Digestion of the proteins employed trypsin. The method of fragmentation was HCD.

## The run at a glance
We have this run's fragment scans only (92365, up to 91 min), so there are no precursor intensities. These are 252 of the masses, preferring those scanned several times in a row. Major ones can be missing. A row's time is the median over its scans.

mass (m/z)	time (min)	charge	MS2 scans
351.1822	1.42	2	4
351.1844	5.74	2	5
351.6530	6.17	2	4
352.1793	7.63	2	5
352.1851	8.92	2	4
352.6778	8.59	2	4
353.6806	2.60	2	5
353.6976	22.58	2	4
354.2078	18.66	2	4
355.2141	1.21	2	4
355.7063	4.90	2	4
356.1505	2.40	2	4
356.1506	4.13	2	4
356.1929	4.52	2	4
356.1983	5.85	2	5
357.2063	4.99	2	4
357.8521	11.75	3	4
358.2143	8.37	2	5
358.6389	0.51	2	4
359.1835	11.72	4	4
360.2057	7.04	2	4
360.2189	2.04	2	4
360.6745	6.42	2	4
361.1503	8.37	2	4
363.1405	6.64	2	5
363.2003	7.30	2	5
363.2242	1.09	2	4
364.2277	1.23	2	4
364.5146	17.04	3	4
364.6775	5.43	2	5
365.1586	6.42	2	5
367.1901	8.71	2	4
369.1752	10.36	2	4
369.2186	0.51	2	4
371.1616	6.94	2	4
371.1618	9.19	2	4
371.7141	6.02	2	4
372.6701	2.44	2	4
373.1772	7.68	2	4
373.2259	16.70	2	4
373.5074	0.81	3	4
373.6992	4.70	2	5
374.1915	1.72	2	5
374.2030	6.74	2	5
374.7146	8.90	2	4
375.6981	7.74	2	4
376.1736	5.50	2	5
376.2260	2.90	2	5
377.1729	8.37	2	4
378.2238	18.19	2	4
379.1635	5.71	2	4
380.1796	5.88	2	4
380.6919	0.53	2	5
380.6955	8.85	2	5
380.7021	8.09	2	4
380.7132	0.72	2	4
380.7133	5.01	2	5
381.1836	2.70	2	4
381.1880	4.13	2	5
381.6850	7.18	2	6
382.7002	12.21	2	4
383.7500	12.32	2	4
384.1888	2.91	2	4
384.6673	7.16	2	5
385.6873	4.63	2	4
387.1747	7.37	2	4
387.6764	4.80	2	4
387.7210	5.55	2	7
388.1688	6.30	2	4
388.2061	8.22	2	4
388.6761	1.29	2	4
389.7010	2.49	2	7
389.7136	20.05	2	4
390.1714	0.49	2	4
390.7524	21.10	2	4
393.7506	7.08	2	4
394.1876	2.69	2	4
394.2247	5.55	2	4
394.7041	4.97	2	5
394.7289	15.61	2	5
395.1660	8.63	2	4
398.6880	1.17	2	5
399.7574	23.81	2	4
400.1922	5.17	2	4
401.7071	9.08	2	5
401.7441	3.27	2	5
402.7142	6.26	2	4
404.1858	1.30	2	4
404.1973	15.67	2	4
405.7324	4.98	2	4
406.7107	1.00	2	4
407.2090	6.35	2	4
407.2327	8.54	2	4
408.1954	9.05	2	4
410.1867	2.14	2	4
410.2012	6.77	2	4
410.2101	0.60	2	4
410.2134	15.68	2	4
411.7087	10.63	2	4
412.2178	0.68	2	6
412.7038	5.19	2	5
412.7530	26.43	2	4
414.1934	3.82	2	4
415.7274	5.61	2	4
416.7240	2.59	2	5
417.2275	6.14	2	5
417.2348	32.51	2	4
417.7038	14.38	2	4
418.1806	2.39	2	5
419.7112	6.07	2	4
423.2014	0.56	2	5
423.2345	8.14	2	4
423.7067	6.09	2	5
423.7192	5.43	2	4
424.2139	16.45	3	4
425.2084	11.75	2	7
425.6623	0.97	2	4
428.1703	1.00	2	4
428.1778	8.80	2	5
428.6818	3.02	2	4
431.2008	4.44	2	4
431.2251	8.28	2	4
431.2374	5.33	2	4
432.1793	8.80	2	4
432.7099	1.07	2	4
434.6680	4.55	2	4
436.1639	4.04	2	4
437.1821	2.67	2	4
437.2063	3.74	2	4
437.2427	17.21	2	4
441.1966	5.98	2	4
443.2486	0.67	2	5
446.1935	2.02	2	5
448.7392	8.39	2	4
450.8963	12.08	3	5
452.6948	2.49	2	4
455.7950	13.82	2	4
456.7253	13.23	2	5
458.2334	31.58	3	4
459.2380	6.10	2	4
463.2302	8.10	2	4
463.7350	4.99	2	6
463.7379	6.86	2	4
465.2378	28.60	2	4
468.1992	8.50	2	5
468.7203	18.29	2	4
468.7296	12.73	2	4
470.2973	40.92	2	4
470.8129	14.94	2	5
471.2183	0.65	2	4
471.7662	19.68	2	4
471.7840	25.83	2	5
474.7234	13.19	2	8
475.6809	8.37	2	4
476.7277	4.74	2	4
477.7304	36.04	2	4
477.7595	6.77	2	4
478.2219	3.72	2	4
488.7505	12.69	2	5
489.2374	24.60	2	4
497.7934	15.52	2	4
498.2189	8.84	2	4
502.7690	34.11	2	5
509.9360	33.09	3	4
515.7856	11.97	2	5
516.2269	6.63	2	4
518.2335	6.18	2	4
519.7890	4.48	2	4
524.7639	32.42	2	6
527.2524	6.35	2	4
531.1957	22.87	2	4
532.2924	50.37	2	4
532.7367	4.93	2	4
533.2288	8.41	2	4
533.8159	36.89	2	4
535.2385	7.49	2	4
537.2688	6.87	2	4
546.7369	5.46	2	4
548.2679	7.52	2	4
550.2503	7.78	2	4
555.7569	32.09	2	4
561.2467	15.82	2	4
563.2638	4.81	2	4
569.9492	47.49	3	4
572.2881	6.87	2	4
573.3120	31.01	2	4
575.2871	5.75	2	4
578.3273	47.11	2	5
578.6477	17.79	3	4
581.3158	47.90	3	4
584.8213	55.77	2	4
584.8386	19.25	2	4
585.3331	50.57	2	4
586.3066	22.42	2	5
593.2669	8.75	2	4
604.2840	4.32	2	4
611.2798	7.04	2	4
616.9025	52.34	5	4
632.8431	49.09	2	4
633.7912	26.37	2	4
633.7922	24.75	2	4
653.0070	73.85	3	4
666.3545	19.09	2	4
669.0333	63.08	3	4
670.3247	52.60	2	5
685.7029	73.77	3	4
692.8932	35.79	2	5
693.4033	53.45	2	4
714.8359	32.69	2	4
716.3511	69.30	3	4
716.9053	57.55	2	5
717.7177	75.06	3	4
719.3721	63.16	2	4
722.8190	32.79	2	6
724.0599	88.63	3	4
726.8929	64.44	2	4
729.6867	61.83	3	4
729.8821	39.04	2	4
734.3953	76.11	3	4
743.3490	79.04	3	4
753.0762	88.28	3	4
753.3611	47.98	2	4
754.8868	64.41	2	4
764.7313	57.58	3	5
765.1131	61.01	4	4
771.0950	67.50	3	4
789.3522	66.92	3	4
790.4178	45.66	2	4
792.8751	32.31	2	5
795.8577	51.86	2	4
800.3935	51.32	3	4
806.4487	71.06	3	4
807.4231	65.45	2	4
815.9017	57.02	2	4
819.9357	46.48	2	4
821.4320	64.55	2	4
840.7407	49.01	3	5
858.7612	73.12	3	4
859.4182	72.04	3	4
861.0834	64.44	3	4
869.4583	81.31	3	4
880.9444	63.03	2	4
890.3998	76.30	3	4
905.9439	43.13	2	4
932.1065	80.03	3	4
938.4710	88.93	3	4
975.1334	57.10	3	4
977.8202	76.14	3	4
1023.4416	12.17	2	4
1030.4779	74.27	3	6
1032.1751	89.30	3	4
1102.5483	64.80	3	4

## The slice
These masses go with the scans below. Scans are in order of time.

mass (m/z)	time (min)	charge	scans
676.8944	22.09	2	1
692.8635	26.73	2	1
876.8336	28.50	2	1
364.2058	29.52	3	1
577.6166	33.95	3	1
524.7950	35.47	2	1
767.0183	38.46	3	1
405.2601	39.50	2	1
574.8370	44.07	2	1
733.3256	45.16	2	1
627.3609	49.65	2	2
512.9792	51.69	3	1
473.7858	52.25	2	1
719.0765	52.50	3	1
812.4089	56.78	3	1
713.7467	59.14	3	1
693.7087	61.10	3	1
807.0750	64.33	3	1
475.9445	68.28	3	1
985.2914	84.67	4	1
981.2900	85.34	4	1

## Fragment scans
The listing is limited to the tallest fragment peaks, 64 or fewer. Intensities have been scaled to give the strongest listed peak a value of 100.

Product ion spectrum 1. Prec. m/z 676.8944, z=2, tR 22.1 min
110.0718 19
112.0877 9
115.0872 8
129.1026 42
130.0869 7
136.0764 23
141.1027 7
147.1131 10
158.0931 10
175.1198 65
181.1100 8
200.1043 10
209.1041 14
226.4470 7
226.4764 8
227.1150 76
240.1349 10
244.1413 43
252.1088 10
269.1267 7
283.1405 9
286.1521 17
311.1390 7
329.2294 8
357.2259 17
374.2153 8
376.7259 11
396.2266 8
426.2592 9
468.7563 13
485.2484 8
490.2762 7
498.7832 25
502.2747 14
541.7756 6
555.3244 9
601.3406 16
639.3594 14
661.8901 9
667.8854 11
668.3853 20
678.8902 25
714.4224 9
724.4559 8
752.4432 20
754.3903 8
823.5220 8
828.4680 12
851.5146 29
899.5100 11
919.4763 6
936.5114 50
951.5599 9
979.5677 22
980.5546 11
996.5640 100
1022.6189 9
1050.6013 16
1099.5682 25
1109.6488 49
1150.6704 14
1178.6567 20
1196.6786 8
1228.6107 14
Peak labels: 175.12 is y1 | 374.22 is y3 | 502.27 is y4 | 601.34 is y5 | 714.42 is y6 | 828.47 is y7 | 899.51 is y8 | 996.56 is y9 | 498.78 is y9++ | 1109.65 is y10 | 555.32 is y10++ | 244.14 is b2 | 357.23 is b3 | 639.36 is b6 | 752.44 is b7 | 376.73 is b7++ | 851.51 is b8 | 426.26 is b8++ | 979.57 is b9 | 1050.60 is b10 | 1178.66 is b11 | 158.09 is y1-NH3 | 286.15 is y2-NH3 | 485.25 is y4-NH3 | 490.28 is y9-NH3++ | 227.12 is b2-NH3 | 329.23 is a3 | 823.52 is a8 | 1022.62 is a10 | 1150.67 is a11 | 667.89 is parent-H2O++ | 668.39 is parent-NH3++ | 200.10 is int(QA) | 283.14 is int(PAN) | 396.23 is int(LPAN) | 112.09 is imm R-NH3
Leading candidate: SRLPANLVQAQR, very high

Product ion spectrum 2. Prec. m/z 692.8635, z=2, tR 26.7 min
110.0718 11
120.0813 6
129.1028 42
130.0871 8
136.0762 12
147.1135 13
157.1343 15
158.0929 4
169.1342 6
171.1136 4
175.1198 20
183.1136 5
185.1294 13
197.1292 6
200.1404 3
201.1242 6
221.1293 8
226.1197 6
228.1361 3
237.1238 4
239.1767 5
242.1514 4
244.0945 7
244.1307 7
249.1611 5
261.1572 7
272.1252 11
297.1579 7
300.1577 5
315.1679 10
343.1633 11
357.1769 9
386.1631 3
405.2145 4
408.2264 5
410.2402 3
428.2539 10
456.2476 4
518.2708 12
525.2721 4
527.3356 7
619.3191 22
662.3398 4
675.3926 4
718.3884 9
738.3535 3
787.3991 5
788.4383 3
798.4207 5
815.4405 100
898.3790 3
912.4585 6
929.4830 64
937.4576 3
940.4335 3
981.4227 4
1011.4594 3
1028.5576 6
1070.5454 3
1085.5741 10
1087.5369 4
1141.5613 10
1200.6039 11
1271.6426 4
Peak labels: 175.12 is y1 | 518.27 is y5 | 619.32 is y6 | 718.39 is y7 | 815.44 is y8 | 408.23 is y8++ | 929.48 is y9 | 1028.56 is y10 | 1085.57 is y11 | 1200.60 is y12 | 1271.64 is y13 | 185.13 is b2 | 300.16 is b3 | 357.18 is b4 | 456.25 is b5 | 158.09 is y1-NH3 | 798.42 is y8-NH3 | 912.46 is y9-NH3 | 157.13 is a2 | 428.25 is a5 | 169.13 is int(PV-CO) | 183.11 is int(VT-H2O) | 197.13 is int(PV) | 201.12 is int(VT) | 244.09 is int(ADG) | 272.13 is int(DGV) | 343.16 is int(ADGV) | 410.24 is int(VNPV)
Leading candidate: IADGVNPVTGNATR, very high

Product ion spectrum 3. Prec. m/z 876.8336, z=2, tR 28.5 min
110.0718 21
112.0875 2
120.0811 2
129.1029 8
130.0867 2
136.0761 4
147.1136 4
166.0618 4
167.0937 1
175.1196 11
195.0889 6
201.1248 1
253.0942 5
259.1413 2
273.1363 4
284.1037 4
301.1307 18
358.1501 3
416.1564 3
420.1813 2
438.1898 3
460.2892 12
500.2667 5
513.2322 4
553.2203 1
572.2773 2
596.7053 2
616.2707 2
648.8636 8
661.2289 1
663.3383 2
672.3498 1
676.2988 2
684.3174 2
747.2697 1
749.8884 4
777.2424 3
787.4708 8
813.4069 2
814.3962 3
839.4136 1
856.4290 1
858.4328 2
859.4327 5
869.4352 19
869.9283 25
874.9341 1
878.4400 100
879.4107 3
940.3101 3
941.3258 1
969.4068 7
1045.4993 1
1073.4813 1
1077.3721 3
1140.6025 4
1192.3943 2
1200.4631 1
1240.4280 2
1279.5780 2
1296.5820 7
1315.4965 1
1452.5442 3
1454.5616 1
Peak labels: 513.23 is y4 | 676.30 is y5 | 1200.46 is y9 | 1315.50 is y10 | 1452.54 is y11 | 301.13 is b2 | 438.19 is b3 | 553.22 is b4 | 1077.37 is b8 | 1240.43 is b9 | 420.18 is b3-H2O | 273.14 is a2 | 110.07 is imm H | 136.08 is imm Y
Leading candidate: YHHDYMDDYHDEL, moderate

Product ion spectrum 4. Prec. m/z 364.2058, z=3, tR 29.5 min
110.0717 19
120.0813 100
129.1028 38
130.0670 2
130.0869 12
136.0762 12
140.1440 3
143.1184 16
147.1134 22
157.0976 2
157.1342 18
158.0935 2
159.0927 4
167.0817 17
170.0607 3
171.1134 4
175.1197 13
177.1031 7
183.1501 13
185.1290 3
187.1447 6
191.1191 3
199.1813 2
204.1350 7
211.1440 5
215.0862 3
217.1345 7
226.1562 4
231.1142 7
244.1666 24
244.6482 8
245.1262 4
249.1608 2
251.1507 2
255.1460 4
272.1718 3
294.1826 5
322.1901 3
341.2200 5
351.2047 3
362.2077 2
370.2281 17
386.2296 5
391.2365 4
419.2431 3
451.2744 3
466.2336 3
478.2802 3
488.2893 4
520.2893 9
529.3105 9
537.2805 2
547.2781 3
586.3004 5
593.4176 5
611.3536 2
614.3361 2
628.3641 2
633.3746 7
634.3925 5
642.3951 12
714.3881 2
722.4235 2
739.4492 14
Peak labels: nothing assigned
Leading candidate: unidentified

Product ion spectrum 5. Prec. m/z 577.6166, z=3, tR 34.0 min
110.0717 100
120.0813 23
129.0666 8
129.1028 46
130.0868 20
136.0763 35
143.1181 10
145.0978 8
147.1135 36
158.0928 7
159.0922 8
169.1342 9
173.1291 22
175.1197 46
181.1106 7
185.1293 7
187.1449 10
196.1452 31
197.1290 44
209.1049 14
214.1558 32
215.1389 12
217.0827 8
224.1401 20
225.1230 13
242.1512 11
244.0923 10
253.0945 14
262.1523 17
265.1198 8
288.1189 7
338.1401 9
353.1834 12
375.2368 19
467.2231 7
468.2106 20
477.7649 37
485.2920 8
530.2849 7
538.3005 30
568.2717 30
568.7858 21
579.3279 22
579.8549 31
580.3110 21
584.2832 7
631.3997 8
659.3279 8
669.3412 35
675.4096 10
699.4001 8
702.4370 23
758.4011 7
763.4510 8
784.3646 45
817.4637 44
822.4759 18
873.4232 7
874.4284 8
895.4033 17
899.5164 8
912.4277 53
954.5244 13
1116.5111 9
Peak labels: 175.12 is y1 | 530.28 is y4 | 659.33 is y5 | 758.40 is y6 | 873.42 is y7 | 1116.51 is y9 | 215.14 is b2 | 158.09 is y1-NH3 | 197.13 is b2-H2O | 187.14 is a2 | 288.12 is int(SEA) | 110.07 is imm H | 120.08 is imm F
Leading candidate: LTSEALNEDVEFHAR, very high
Probable co-eluting peptide: SLHDAIMIVR [z=2] - 631.40 is y5 | 702.44 is y6 | 817.46 is y7 | 954.52 is y8

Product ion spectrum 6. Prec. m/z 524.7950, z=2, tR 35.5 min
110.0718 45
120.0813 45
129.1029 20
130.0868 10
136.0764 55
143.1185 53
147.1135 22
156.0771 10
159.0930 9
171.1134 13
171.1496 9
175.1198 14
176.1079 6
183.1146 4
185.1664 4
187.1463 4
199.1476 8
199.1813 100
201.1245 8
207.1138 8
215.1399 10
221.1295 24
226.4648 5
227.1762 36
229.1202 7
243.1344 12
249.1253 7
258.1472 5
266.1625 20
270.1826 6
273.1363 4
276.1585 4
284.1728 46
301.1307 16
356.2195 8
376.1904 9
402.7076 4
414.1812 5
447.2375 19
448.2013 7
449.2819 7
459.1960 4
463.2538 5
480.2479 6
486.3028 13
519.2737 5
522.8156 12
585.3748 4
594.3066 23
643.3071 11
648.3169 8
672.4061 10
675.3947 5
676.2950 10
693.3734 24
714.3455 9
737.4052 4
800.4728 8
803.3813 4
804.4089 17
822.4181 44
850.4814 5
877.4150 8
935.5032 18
Peak labels: 147.11 is y1 | 284.17 is y2 | 447.24 is y3 | 594.31 is y4 | 693.37 is y5 | 822.42 is y6 | 935.50 is y7 | 227.18 is b2 | 356.22 is b3 | 129.10 is y1-H2O | 130.09 is y1-NH3 | 266.16 is y2-H2O | 804.41 is y6-H2O | 402.71 is y6-H2O++ | 199.18 is a2 | 201.12 is int(EV-CO) | 215.14 is int(LE-CO) | 229.12 is int(EV) | 243.13 is int(LE) | 273.14 is int(YH-CO) | 301.13 is int(YH) | 376.19 is int(EVF) | 448.20 is int(FYH) | 110.07 is imm H | 120.08 is imm F | 136.08 is imm Y
Leading candidate: LLEVFYHK, very high

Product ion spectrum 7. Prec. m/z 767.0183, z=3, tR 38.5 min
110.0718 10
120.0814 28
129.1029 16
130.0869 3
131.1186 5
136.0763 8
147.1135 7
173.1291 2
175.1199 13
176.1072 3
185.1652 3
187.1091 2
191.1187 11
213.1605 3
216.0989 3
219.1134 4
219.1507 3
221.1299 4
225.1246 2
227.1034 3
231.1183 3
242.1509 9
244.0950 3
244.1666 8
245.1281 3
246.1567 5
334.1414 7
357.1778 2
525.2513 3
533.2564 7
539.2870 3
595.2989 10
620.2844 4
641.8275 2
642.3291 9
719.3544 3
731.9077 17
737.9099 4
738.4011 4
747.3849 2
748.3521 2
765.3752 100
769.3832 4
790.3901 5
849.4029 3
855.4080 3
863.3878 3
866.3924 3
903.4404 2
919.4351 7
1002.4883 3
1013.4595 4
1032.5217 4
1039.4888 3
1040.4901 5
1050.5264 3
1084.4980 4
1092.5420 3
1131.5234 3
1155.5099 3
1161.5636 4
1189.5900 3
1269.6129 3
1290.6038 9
Peak labels: 175.12 is y1 | 855.41 is y8 | 1002.49 is y9 | 1131.52 is y10 | 110.07 is imm H | 120.08 is imm F | 136.08 is imm Y
Leading candidate: QTGQSEGYGFIEFNSHAAAER, low

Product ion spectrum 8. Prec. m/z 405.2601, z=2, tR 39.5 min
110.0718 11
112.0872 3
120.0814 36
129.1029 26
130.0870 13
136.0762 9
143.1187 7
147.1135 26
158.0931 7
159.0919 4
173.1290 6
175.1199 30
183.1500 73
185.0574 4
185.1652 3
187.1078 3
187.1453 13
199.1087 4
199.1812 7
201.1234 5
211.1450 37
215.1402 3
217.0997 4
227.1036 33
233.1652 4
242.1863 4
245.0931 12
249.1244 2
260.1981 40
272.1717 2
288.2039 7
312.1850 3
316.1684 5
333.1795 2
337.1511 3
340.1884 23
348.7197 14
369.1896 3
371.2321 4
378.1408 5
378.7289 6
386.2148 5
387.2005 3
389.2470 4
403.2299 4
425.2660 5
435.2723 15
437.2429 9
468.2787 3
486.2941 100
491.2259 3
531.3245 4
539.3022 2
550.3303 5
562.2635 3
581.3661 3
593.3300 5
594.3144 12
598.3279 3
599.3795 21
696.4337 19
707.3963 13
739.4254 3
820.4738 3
Peak labels: 147.11 is y1 | 260.20 is y2 | 486.29 is y4 | 599.38 is y5 | 696.43 is y6 | 348.72 is y6++ | 211.15 is b2 | 550.33 is b5 | 129.10 is y1-H2O | 130.09 is y1-NH3 | 242.19 is y2-H2O | 371.23 is y3-H2O | 468.28 is y4-H2O | 581.37 is y5-H2O | 183.15 is a2 | 199.11 is int(PE-CO) | 227.10 is int(PE) | 340.19 is int(IPE) | 437.24 is int(PIPE)
Leading candidate: LPIPEIK, very low / IPLPELK, very low / LPLPEIK, very low
Leucine and isoleucine cannot be told apart here.

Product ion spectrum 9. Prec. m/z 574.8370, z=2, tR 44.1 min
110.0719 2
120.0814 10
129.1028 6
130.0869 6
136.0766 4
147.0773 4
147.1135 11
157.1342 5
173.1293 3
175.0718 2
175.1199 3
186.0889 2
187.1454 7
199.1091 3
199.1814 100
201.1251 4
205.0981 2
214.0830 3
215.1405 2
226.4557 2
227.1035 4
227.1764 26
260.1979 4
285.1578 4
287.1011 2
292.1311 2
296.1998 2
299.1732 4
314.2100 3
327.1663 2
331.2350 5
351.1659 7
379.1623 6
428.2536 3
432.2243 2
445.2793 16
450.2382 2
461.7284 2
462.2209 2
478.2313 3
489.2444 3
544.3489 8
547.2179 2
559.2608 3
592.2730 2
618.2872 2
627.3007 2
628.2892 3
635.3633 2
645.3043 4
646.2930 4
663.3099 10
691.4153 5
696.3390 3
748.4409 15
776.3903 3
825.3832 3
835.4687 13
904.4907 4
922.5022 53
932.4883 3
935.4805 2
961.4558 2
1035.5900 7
Peak labels: 147.11 is y1 | 260.20 is y2 | 331.24 is y3 | 445.28 is y4 | 544.35 is y5 | 691.42 is y6 | 748.44 is y7 | 835.47 is y8 | 922.50 is y9 | 1035.59 is y10 | 227.18 is b2 | 314.21 is b3 | 129.10 is y1-H2O | 130.09 is y1-NH3 | 428.25 is y4-NH3 | 904.49 is y9-H2O | 296.20 is b3-H2O | 199.18 is a2 | 147.08 is int(SS-CO) | 173.13 is int(LS-CO) | 175.07 is int(SS) | 186.09 is int(NA) | 201.13 is int(LS) | 205.10 is int(GF) | 285.16 is int(VNA) | 292.13 is int(SGF) | 299.17 is int(NAI) | 379.16 is int(SSGF) | 432.22 is int(FVNA) | 120.08 is imm F
Leading candidate: LLSSGFVNAIK, very high

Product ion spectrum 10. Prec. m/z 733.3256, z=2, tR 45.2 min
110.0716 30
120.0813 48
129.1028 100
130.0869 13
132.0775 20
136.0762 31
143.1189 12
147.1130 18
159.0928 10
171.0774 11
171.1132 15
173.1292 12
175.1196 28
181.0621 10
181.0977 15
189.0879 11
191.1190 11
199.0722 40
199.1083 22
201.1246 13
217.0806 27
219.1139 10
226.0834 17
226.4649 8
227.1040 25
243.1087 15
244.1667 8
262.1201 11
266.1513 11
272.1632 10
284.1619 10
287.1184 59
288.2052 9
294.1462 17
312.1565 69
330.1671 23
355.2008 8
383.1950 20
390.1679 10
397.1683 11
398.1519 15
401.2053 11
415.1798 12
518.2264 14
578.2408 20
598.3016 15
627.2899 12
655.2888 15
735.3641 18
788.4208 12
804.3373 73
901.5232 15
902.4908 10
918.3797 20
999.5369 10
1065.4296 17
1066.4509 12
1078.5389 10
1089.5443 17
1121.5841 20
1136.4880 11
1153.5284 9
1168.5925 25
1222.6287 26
Peak labels: 287.12 is y2 | 415.18 is y3 | 578.24 is y4 | 804.34 is y6 | 918.38 is y7 | 1136.49 is y9 | 217.08 is b2 | 330.17 is b3 | 401.21 is b4 | 397.17 is y3-H2O | 398.15 is y3-NH3 | 199.07 is b2-H2O | 312.16 is b3-H2O | 383.20 is b4-H2O | 189.09 is a2 | 173.13 is int(SL-CO) | 191.12 is int(AF-CO) | 199.11 is int(PE-CO) | 201.12 is int(SL) | 219.11 is int(AF) | 227.10 is int(PE) | 262.12 is int(FN) | 272.16 is int(SLA) | 390.17 is int(PEY) | 518.23 is int(PEYQ) | 655.29 is int(PEYQH) | 110.07 is imm H | 120.08 is imm F | 136.08 is imm Y
Leading candidate: ESLAFNPEYQHM, very high

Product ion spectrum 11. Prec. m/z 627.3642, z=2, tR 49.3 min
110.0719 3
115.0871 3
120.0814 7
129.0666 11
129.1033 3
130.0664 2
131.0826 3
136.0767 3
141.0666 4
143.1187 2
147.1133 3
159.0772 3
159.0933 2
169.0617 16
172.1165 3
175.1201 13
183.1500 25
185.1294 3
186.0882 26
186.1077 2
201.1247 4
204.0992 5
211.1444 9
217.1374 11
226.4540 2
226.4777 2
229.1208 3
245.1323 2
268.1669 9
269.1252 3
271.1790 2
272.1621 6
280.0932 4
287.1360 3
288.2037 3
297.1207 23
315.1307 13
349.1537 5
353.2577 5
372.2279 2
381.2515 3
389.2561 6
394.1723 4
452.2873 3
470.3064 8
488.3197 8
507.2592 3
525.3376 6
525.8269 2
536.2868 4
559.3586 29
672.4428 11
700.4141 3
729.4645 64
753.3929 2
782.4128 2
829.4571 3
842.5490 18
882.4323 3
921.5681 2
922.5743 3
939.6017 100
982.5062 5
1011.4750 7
Peak labels: 175.12 is y1 | 288.20 is y2 | 389.26 is y3 | 488.32 is y4 | 559.36 is y5 | 672.44 is y6 | 729.46 is y7 | 842.55 is y8 | 939.60 is y9 | 470.31 is y9++ | 315.13 is b3 | 271.18 is y2-NH3 | 372.23 is y3-NH3 | 922.57 is y9-NH3 | 169.06 is b2-H2O | 297.12 is b3-H2O | 394.17 is b4-H2O | 507.26 is b5-H2O | 159.08 is a2 | 287.14 is a3 | 183.15 is int(PL-CO) | 185.13 is int(IA) | 186.09 is int(GQ) | 201.12 is int(VT) | 211.14 is int(PL) | 268.17 is int(PLG) | 272.16 is int(AVT) | 381.25 is int(PLGI) | 452.29 is int(PLGIA)
Leading candidate: EGQPLGIAVTLR, very high

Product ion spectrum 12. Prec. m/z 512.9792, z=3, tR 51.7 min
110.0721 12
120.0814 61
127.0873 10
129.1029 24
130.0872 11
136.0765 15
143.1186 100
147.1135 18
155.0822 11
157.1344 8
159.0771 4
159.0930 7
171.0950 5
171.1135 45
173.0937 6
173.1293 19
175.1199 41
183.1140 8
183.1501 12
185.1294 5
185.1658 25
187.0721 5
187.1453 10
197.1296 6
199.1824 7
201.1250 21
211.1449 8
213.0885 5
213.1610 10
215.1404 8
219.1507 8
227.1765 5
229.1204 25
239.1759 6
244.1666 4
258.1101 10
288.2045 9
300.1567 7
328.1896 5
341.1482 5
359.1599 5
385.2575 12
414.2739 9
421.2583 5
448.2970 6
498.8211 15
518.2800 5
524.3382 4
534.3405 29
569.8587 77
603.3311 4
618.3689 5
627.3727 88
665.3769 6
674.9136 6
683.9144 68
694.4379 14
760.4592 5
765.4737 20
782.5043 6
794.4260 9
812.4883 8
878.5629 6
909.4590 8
Peak labels: 175.12 is y1 | 288.20 is y2 | 385.26 is y3 | 782.50 is y7 | 448.30 is y8++ | 498.82 is y9++ | 534.34 is y10++ | 569.86 is y11++ | 627.37 is y12++ | 683.91 is y13++ | 171.11 is b2 | 524.34 is y4-NH3 | 694.44 is y6-NH3 | 765.47 is y7-NH3 | 878.56 is y8-NH3 | 618.37 is y12-H2O++ | 674.91 is y13-H2O++ | 143.12 is a2 | 155.08 is int(AT-H2O) | 157.13 is int(IA-CO) | 159.08 is int(DA-CO) | 173.09 is int(AT) | 183.15 is int(PL-CO) | 185.13 is int(IA) | 185.17 is int(VI-CO) | 187.07 is int(DA) | 187.15 is int(TI-CO) | 197.13 is int(TI-H2O) | 201.13 is int(ID-CO) | 211.14 is int(PL) | 213.16 is int(VI) | 215.14 is int(TI) | 229.12 is int(ID) | 258.11 is int(DAA) | 300.16 is int(IDA) | 328.19 is int(VID) | 359.16 is int(DAAT)
Leading candidate: AVIDAATIAGLRPLR, very high

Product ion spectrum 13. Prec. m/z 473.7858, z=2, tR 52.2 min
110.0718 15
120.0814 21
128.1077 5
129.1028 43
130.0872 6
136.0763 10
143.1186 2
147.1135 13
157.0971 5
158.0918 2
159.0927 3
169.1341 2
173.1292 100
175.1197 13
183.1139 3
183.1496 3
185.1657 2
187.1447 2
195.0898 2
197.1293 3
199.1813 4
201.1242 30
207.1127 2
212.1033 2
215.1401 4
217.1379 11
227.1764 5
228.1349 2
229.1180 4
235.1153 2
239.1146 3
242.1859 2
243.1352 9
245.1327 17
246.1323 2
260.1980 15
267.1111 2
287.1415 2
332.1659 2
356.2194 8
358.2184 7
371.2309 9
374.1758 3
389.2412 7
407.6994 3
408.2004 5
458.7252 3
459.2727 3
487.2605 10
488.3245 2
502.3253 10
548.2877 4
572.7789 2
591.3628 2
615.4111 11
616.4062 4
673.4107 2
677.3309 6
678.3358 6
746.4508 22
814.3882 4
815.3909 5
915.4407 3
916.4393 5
Peak labels: 147.11 is y1 | 260.20 is y2 | 389.24 is y3 | 502.33 is y4 | 615.41 is y5 | 746.45 is y6 | 201.12 is b2 | 332.17 is b3 | 129.10 is y1-H2O | 130.09 is y1-NH3 | 242.19 is y2-H2O | 371.23 is y3-H2O | 183.11 is b2-H2O | 173.13 is a2 | 199.18 is int(LI-CO) | 215.14 is int(IE-CO) | 217.14 is int(IM-CO) | 227.18 is int(LI) | 243.14 is int(IE) | 245.13 is int(IM) | 356.22 is int(LIE) | 358.22 is int(IML) | 487.26 is int(MLIE)
Leading candidate: SIMLIELK, low / SIMLLELK, low
Leucine and isoleucine cannot be told apart here.

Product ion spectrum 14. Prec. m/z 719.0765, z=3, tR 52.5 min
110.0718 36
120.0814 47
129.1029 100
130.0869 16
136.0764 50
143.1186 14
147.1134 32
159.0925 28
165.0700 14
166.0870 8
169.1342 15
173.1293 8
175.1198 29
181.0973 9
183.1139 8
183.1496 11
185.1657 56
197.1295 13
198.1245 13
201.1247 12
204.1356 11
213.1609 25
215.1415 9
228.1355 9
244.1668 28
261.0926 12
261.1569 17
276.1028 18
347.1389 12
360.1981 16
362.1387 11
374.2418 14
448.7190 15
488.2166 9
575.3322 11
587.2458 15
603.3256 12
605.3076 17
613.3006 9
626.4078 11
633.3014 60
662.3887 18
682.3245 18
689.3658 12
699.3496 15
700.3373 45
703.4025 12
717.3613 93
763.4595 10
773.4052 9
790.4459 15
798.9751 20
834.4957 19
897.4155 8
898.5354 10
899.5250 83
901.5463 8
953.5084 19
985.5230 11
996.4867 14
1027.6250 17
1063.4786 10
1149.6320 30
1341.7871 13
Peak labels: 147.11 is y1 | 204.14 is y2 | 261.16 is y3 | 374.24 is y4 | 703.40 is y7 | 899.53 is y9 | 1027.63 is y10 | 1341.79 is y13 | 763.46 is y15++ | 798.98 is y16++ | 834.50 is y17++ | 213.16 is b2 | 360.20 is b3 | 129.10 is y1-H2O | 130.09 is y1-NH3 | 662.39 is y13-H2O++ | 613.30 is b6-NH3 | 185.17 is a2 | 228.14 is int(LGG) | 347.14 is int(M(+15.99)QA)
Leading candidate: LVM(+15.99)QAAALSNLKPVSLELGGK, very high

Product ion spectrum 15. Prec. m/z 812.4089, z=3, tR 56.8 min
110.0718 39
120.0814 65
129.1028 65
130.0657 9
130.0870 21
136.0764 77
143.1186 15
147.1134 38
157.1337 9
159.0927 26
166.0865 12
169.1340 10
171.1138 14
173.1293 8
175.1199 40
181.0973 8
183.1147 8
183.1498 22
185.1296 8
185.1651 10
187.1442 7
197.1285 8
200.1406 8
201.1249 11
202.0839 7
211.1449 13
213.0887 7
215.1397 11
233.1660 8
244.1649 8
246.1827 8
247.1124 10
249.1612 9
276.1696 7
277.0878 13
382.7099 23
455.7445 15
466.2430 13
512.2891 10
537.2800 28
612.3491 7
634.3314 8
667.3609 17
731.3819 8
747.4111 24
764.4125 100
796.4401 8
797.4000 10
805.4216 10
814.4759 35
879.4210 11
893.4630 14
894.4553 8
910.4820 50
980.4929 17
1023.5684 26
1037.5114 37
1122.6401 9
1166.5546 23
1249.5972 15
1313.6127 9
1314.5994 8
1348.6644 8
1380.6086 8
Peak labels: 175.12 is y1 | 276.17 is y2 | 667.36 is y5 | 764.41 is y6 | 382.71 is y6++ | 893.46 is y7 | 980.49 is y8 | 1037.51 is y9 | 1166.55 is y10 | 201.12 is b2 | 466.24 is b4 | 537.28 is b5 | 634.33 is b6 | 747.41 is b7 | 910.48 is b8 | 455.74 is b8++ | 1023.57 is b9 | 512.29 is b9++ | 1122.64 is b10 | 1249.60 is y11-CH4SO | 1348.66 is y12-CH4SO | 183.11 is b2-H2O | 173.13 is a2 | 183.15 is int(PI-CO) | 211.14 is int(PI) | 247.11 is int(VM(+15.99)) | 277.09 is int(M(+15.99)E) | 110.07 is imm H | 120.08 is imm F | 136.08 is imm Y
Leading candidate: LSHQAPIYIVM(+15.99)EGSEPPFFTR, very high

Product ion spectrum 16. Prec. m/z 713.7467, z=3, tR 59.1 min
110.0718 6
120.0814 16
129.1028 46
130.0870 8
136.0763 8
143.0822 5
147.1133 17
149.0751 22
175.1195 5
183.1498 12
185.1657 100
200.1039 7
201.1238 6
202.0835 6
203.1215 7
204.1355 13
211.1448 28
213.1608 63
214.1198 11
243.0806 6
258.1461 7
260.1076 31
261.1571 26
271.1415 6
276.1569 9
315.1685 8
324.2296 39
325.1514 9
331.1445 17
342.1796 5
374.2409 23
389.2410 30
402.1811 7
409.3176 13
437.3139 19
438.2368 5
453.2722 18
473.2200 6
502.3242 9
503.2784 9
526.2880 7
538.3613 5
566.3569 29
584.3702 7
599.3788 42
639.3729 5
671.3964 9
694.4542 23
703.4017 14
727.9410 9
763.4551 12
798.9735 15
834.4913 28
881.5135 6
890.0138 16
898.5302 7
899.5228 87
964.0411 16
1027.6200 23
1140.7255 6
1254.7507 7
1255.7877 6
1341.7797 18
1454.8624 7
Against scan 14, this peptide measures about 15.99 Da lighter. The peaks in common include scan 14's y4, y7, y9, y10, y13, y15++, y16++ and y17++.
Peak labels: 147.11 is y1 | 204.14 is y2 | 261.16 is y3 | 374.24 is y4 | 703.40 is y7 | 899.52 is y9 | 1027.62 is y10 | 1254.75 is y12 | 1341.78 is y13 | 671.40 is y13++ | 1454.86 is y14 | 727.94 is y14++ | 763.46 is y15++ | 798.97 is y16++ | 834.49 is y17++ | 898.53 is y18++ | 964.04 is y19++ | 213.16 is b2 | 129.10 is y1-H2O | 130.09 is y1-NH3 | 881.51 is y9-H2O | 890.01 is y18-NH3++ | 185.17 is a2 | 143.08 is int(AA) | 200.10 is int(QA) | 201.12 is int(LS) | 202.08 is int(SN) | 214.12 is int(AAA) | 260.11 is int(MQ) | 271.14 is int(QAA) | 315.17 is int(LSN) | 331.14 is int(MQA) | 342.18 is int(QAAA) | 402.18 is int(MQAA) | 526.29 is int(PVSLE) | 639.37 is int(PVSLEL)
Leading candidate: LVMQAAALSNLKPVSLELGGK, very high

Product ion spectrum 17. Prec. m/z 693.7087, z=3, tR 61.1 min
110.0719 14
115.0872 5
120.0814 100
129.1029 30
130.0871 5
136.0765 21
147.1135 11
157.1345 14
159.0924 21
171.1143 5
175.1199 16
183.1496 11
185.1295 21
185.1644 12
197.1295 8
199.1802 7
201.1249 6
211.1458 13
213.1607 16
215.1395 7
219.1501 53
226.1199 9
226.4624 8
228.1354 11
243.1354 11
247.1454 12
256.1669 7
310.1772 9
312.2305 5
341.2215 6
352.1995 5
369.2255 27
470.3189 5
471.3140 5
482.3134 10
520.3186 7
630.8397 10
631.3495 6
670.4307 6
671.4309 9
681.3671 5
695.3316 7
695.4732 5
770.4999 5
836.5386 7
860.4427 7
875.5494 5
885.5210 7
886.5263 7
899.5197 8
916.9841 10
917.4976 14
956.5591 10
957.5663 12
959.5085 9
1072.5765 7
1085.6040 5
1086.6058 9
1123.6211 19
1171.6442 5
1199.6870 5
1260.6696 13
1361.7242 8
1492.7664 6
Peak labels: 175.12 is y1 | 369.23 is y3 | 482.31 is y4 | 836.54 is y8 | 1123.62 is y11 | 1260.67 is y12 | 630.84 is y12++ | 1361.72 is y13 | 681.37 is y13++ | 1492.77 is y14 | 916.98 is y18++ | 247.15 is b2 | 352.20 is y3-NH3 | 219.15 is a2 | 171.11 is int(GI) | 183.15 is int(LP-CO) | 211.15 is int(LP) | 228.14 is int(GGI) | 341.22 is int(GGII) | 110.07 is imm H | 120.08 is imm F
Leading candidate: FVGGIIMTHGDDAGLLLPPR, high

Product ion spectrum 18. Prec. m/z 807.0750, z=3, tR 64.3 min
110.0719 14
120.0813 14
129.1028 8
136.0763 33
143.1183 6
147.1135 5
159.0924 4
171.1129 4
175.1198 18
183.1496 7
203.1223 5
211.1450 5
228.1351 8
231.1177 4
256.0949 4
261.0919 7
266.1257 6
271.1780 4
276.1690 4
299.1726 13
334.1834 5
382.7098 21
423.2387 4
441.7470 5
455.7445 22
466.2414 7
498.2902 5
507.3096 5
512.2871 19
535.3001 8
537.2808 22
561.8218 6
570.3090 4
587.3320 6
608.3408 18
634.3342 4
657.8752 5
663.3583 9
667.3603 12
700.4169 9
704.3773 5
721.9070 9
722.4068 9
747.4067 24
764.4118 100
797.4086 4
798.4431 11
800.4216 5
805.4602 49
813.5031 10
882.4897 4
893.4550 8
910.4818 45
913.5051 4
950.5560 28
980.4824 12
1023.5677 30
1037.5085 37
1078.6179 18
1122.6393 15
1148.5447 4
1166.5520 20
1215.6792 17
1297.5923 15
Compared with scan 15, the neutral mass is about 16.00 Da lighter. Recurring here: scan 15's y2, y5, y6, y6++, y7, y8, y9 and y10.
Peak labels: 175.12 is y1 | 276.17 is y2 | 423.24 is y3 | 570.31 is y4 | 667.36 is y5 | 334.18 is y5++ | 764.41 is y6 | 382.71 is y6++ | 893.46 is y7 | 980.48 is y8 | 1037.51 is y9 | 1166.55 is y10 | 1297.59 is y11 | 466.24 is b4 | 537.28 is b5 | 634.33 is b6 | 910.48 is b8 | 455.74 is b8++ | 1023.57 is b9 | 512.29 is b9++ | 1122.64 is b10 | 561.82 is b10++ | 1148.54 is y10-H2O | 882.49 is a8 | 183.15 is int(PI-CO) | 203.12 is int(VM-CO) | 211.15 is int(PI) | 231.12 is int(VM) | 261.09 is int(ME) | 266.13 is int(HQ) | 110.07 is imm H | 120.08 is imm F | 136.08 is imm Y
Leading candidate: LSHQAPIYIVMEGSEPPFFTR, very high

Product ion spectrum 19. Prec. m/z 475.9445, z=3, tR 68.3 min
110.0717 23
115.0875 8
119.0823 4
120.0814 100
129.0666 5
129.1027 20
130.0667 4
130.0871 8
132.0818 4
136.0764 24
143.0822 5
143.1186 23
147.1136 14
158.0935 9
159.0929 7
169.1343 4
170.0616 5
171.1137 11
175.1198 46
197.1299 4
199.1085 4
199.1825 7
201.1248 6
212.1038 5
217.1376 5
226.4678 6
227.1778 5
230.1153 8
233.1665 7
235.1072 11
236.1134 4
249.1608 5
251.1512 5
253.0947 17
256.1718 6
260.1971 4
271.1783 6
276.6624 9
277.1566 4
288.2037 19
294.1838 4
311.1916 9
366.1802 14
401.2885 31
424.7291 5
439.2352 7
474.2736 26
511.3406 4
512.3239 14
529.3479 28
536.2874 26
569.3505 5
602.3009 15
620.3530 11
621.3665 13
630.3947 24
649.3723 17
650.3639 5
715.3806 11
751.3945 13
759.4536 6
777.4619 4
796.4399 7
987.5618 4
Peak labels: 175.12 is y1 | 288.20 is y2 | 401.29 is y3 | 529.35 is y4 | 630.39 is y5 | 777.46 is y6 | 171.11 is b2 | 536.29 is b5 | 649.37 is b6 | 796.44 is b7 | 158.09 is y1-NH3 | 271.18 is y2-NH3 | 511.34 is y4-H2O | 512.32 is y4-NH3 | 759.45 is y6-H2O | 987.56 is y8-H2O | 143.12 is a2 | 199.18 is int(LI-CO) | 212.10 is int(TQ-H2O) | 227.18 is int(LI) | 230.12 is int(TQ) | 251.15 is int(IH) | 253.09 is int(HD) | 366.18 is int(IHD) | 110.07 is imm H | 120.08 is imm F
Leading candidate: GLIHDIFTQILR, very high

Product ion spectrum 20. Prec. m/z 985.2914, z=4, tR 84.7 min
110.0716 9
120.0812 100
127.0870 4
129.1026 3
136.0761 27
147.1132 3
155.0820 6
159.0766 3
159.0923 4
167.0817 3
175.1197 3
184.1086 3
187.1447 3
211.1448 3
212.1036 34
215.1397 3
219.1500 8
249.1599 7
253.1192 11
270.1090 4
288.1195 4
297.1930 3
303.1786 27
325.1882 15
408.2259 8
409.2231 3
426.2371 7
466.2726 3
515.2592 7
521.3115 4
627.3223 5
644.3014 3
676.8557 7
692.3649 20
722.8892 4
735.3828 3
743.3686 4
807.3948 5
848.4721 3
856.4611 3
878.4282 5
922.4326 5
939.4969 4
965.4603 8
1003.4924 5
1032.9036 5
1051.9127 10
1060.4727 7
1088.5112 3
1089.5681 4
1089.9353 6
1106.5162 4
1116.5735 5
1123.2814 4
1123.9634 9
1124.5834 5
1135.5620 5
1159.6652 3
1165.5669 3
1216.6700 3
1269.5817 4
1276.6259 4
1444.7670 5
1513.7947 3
Peak labels: 175.12 is y1 | 303.18 is y2 | 515.26 is y4 | 644.30 is y5 | 743.37 is y6 | 856.46 is y7 | 1003.49 is y8 | 1116.57 is y9 | 627.32 is y10++ | 676.86 is y11++ | 1032.90 is y27+++ | 1051.91 is y28+++ | 1123.28 is y30+++ | 939.50 is y8-CH4SO | 219.15 is a2 | 127.09 is int(GP-CO) | 155.08 is int(GP) | 184.11 is int(PN-CO) | 187.14 is int(IT-CO) | 211.14 is int(PL) | 212.10 is int(PN) | 215.14 is int(IT) | 325.19 is int(PNI) | 426.24 is int(PNIT) | 110.07 is imm H | 120.08 is imm F
Leading candidate: FVPNITIGPLVVDSLRPITDLPLDVHLM(+15.99)IVEPDQR, high

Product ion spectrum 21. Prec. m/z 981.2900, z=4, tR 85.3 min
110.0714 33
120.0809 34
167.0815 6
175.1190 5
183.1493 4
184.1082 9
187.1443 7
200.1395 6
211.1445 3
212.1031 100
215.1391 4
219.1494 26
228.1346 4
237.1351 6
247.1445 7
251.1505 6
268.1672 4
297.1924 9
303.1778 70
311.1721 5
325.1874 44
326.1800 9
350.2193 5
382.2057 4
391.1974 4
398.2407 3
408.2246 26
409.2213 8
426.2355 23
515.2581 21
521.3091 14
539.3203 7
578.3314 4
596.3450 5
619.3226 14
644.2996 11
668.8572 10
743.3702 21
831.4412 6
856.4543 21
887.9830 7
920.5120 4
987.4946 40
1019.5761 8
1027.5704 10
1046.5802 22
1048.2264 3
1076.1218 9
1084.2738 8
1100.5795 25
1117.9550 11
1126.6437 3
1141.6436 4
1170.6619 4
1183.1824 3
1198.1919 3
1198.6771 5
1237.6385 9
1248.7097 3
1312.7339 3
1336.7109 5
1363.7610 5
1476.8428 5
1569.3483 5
Relative to scan 20, the neutral mass is about 16.01 Da lighter. Recurring here: that scan's y1, y2, y4, y5, y6 and y7. Shifted by that mass, divided by the ion's charge: scan 20's y8 to 987.49, y9 to 1100.58, y10++ to 619.32, y11++ to 668.86, y27+++ to 1027.57.
Peak labels: 175.12 is y1 | 303.18 is y2 | 515.26 is y4 | 644.30 is y5 | 743.37 is y6 | 856.45 is y7 | 987.49 is y8 | 1100.58 is y9 | 1237.64 is y10 | 619.32 is y10++ | 1336.71 is y11 | 668.86 is y11++ | 831.44 is y14++ | 887.98 is y15++ | 1027.57 is y27+++ | 1569.35 is y28++ | 1046.58 is y28+++ | 1084.27 is y29+++ | 1117.96 is y30+++ | 247.14 is b2 | 1170.66 is b22-H2O++ | 219.15 is a2 | 183.15 is int(PL-CO) | 184.11 is int(PN-CO) | 187.14 is int(IT-CO) | 200.14 is int(NI-CO) | 211.14 is int(PL) | 212.10 is int(PN) | 215.14 is int(IT) | 228.13 is int(NI) | 237.14 is int(VH) | 251.15 is int(HL) | 268.17 is int(IGP) | 311.17 is int(VPN) | 325.19 is int(PNI) | 350.22 is int(VHL) | 426.24 is int(PNIT) | 539.32 is int(PNITI) | 596.35 is int(PNITIG) | 110.07 is imm H | 120.08 is imm F
Leading candidate: FVPNITIGPLVVDSLRPITDLPLDVHLMIVEPDQR, very high

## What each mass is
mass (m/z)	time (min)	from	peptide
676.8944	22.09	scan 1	SRLPANLVQAQR
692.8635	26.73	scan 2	IADGVNPVTGNATR
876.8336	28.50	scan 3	YHHDYMDDYHDEL (uncertain)
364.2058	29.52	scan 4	unlabelled
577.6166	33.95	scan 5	LTSEALNEDVEFHAR
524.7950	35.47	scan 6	LLEVFYHK
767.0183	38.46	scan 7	QTGQSEGYGFIEFNSHAAAER (uncertain)
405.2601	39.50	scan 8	LPIPEIK (I or L uncertain)
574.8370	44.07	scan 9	LLSSGFVNAIK
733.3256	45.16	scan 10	ESLAFNPEYQHM
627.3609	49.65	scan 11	EGQPLGIAVTLR
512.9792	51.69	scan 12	AVIDAATIAGLRPLR
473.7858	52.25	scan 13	SIMLIELK (I or L uncertain)
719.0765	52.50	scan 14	LVM(+15.99)QAAALSNLKPVSLELGGK
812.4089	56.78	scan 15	LSHQAPIYIVM(+15.99)EGSEPPFFTR
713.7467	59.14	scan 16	LVMQAAALSNLKPVSLELGGK
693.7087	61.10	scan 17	FVGGIIMTHGDDAGLLLPPR
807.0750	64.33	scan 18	LSHQAPIYIVMEGSEPPFFTR
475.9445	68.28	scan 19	GLIHDIFTQILR
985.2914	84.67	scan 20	FVPNITIGPLVVDSLRPITDLPLDVHLM(+15.99)IVEPDQR
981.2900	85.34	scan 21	FVPNITIGPLVVDSLRPITDLPLDVHLMIVEPDQR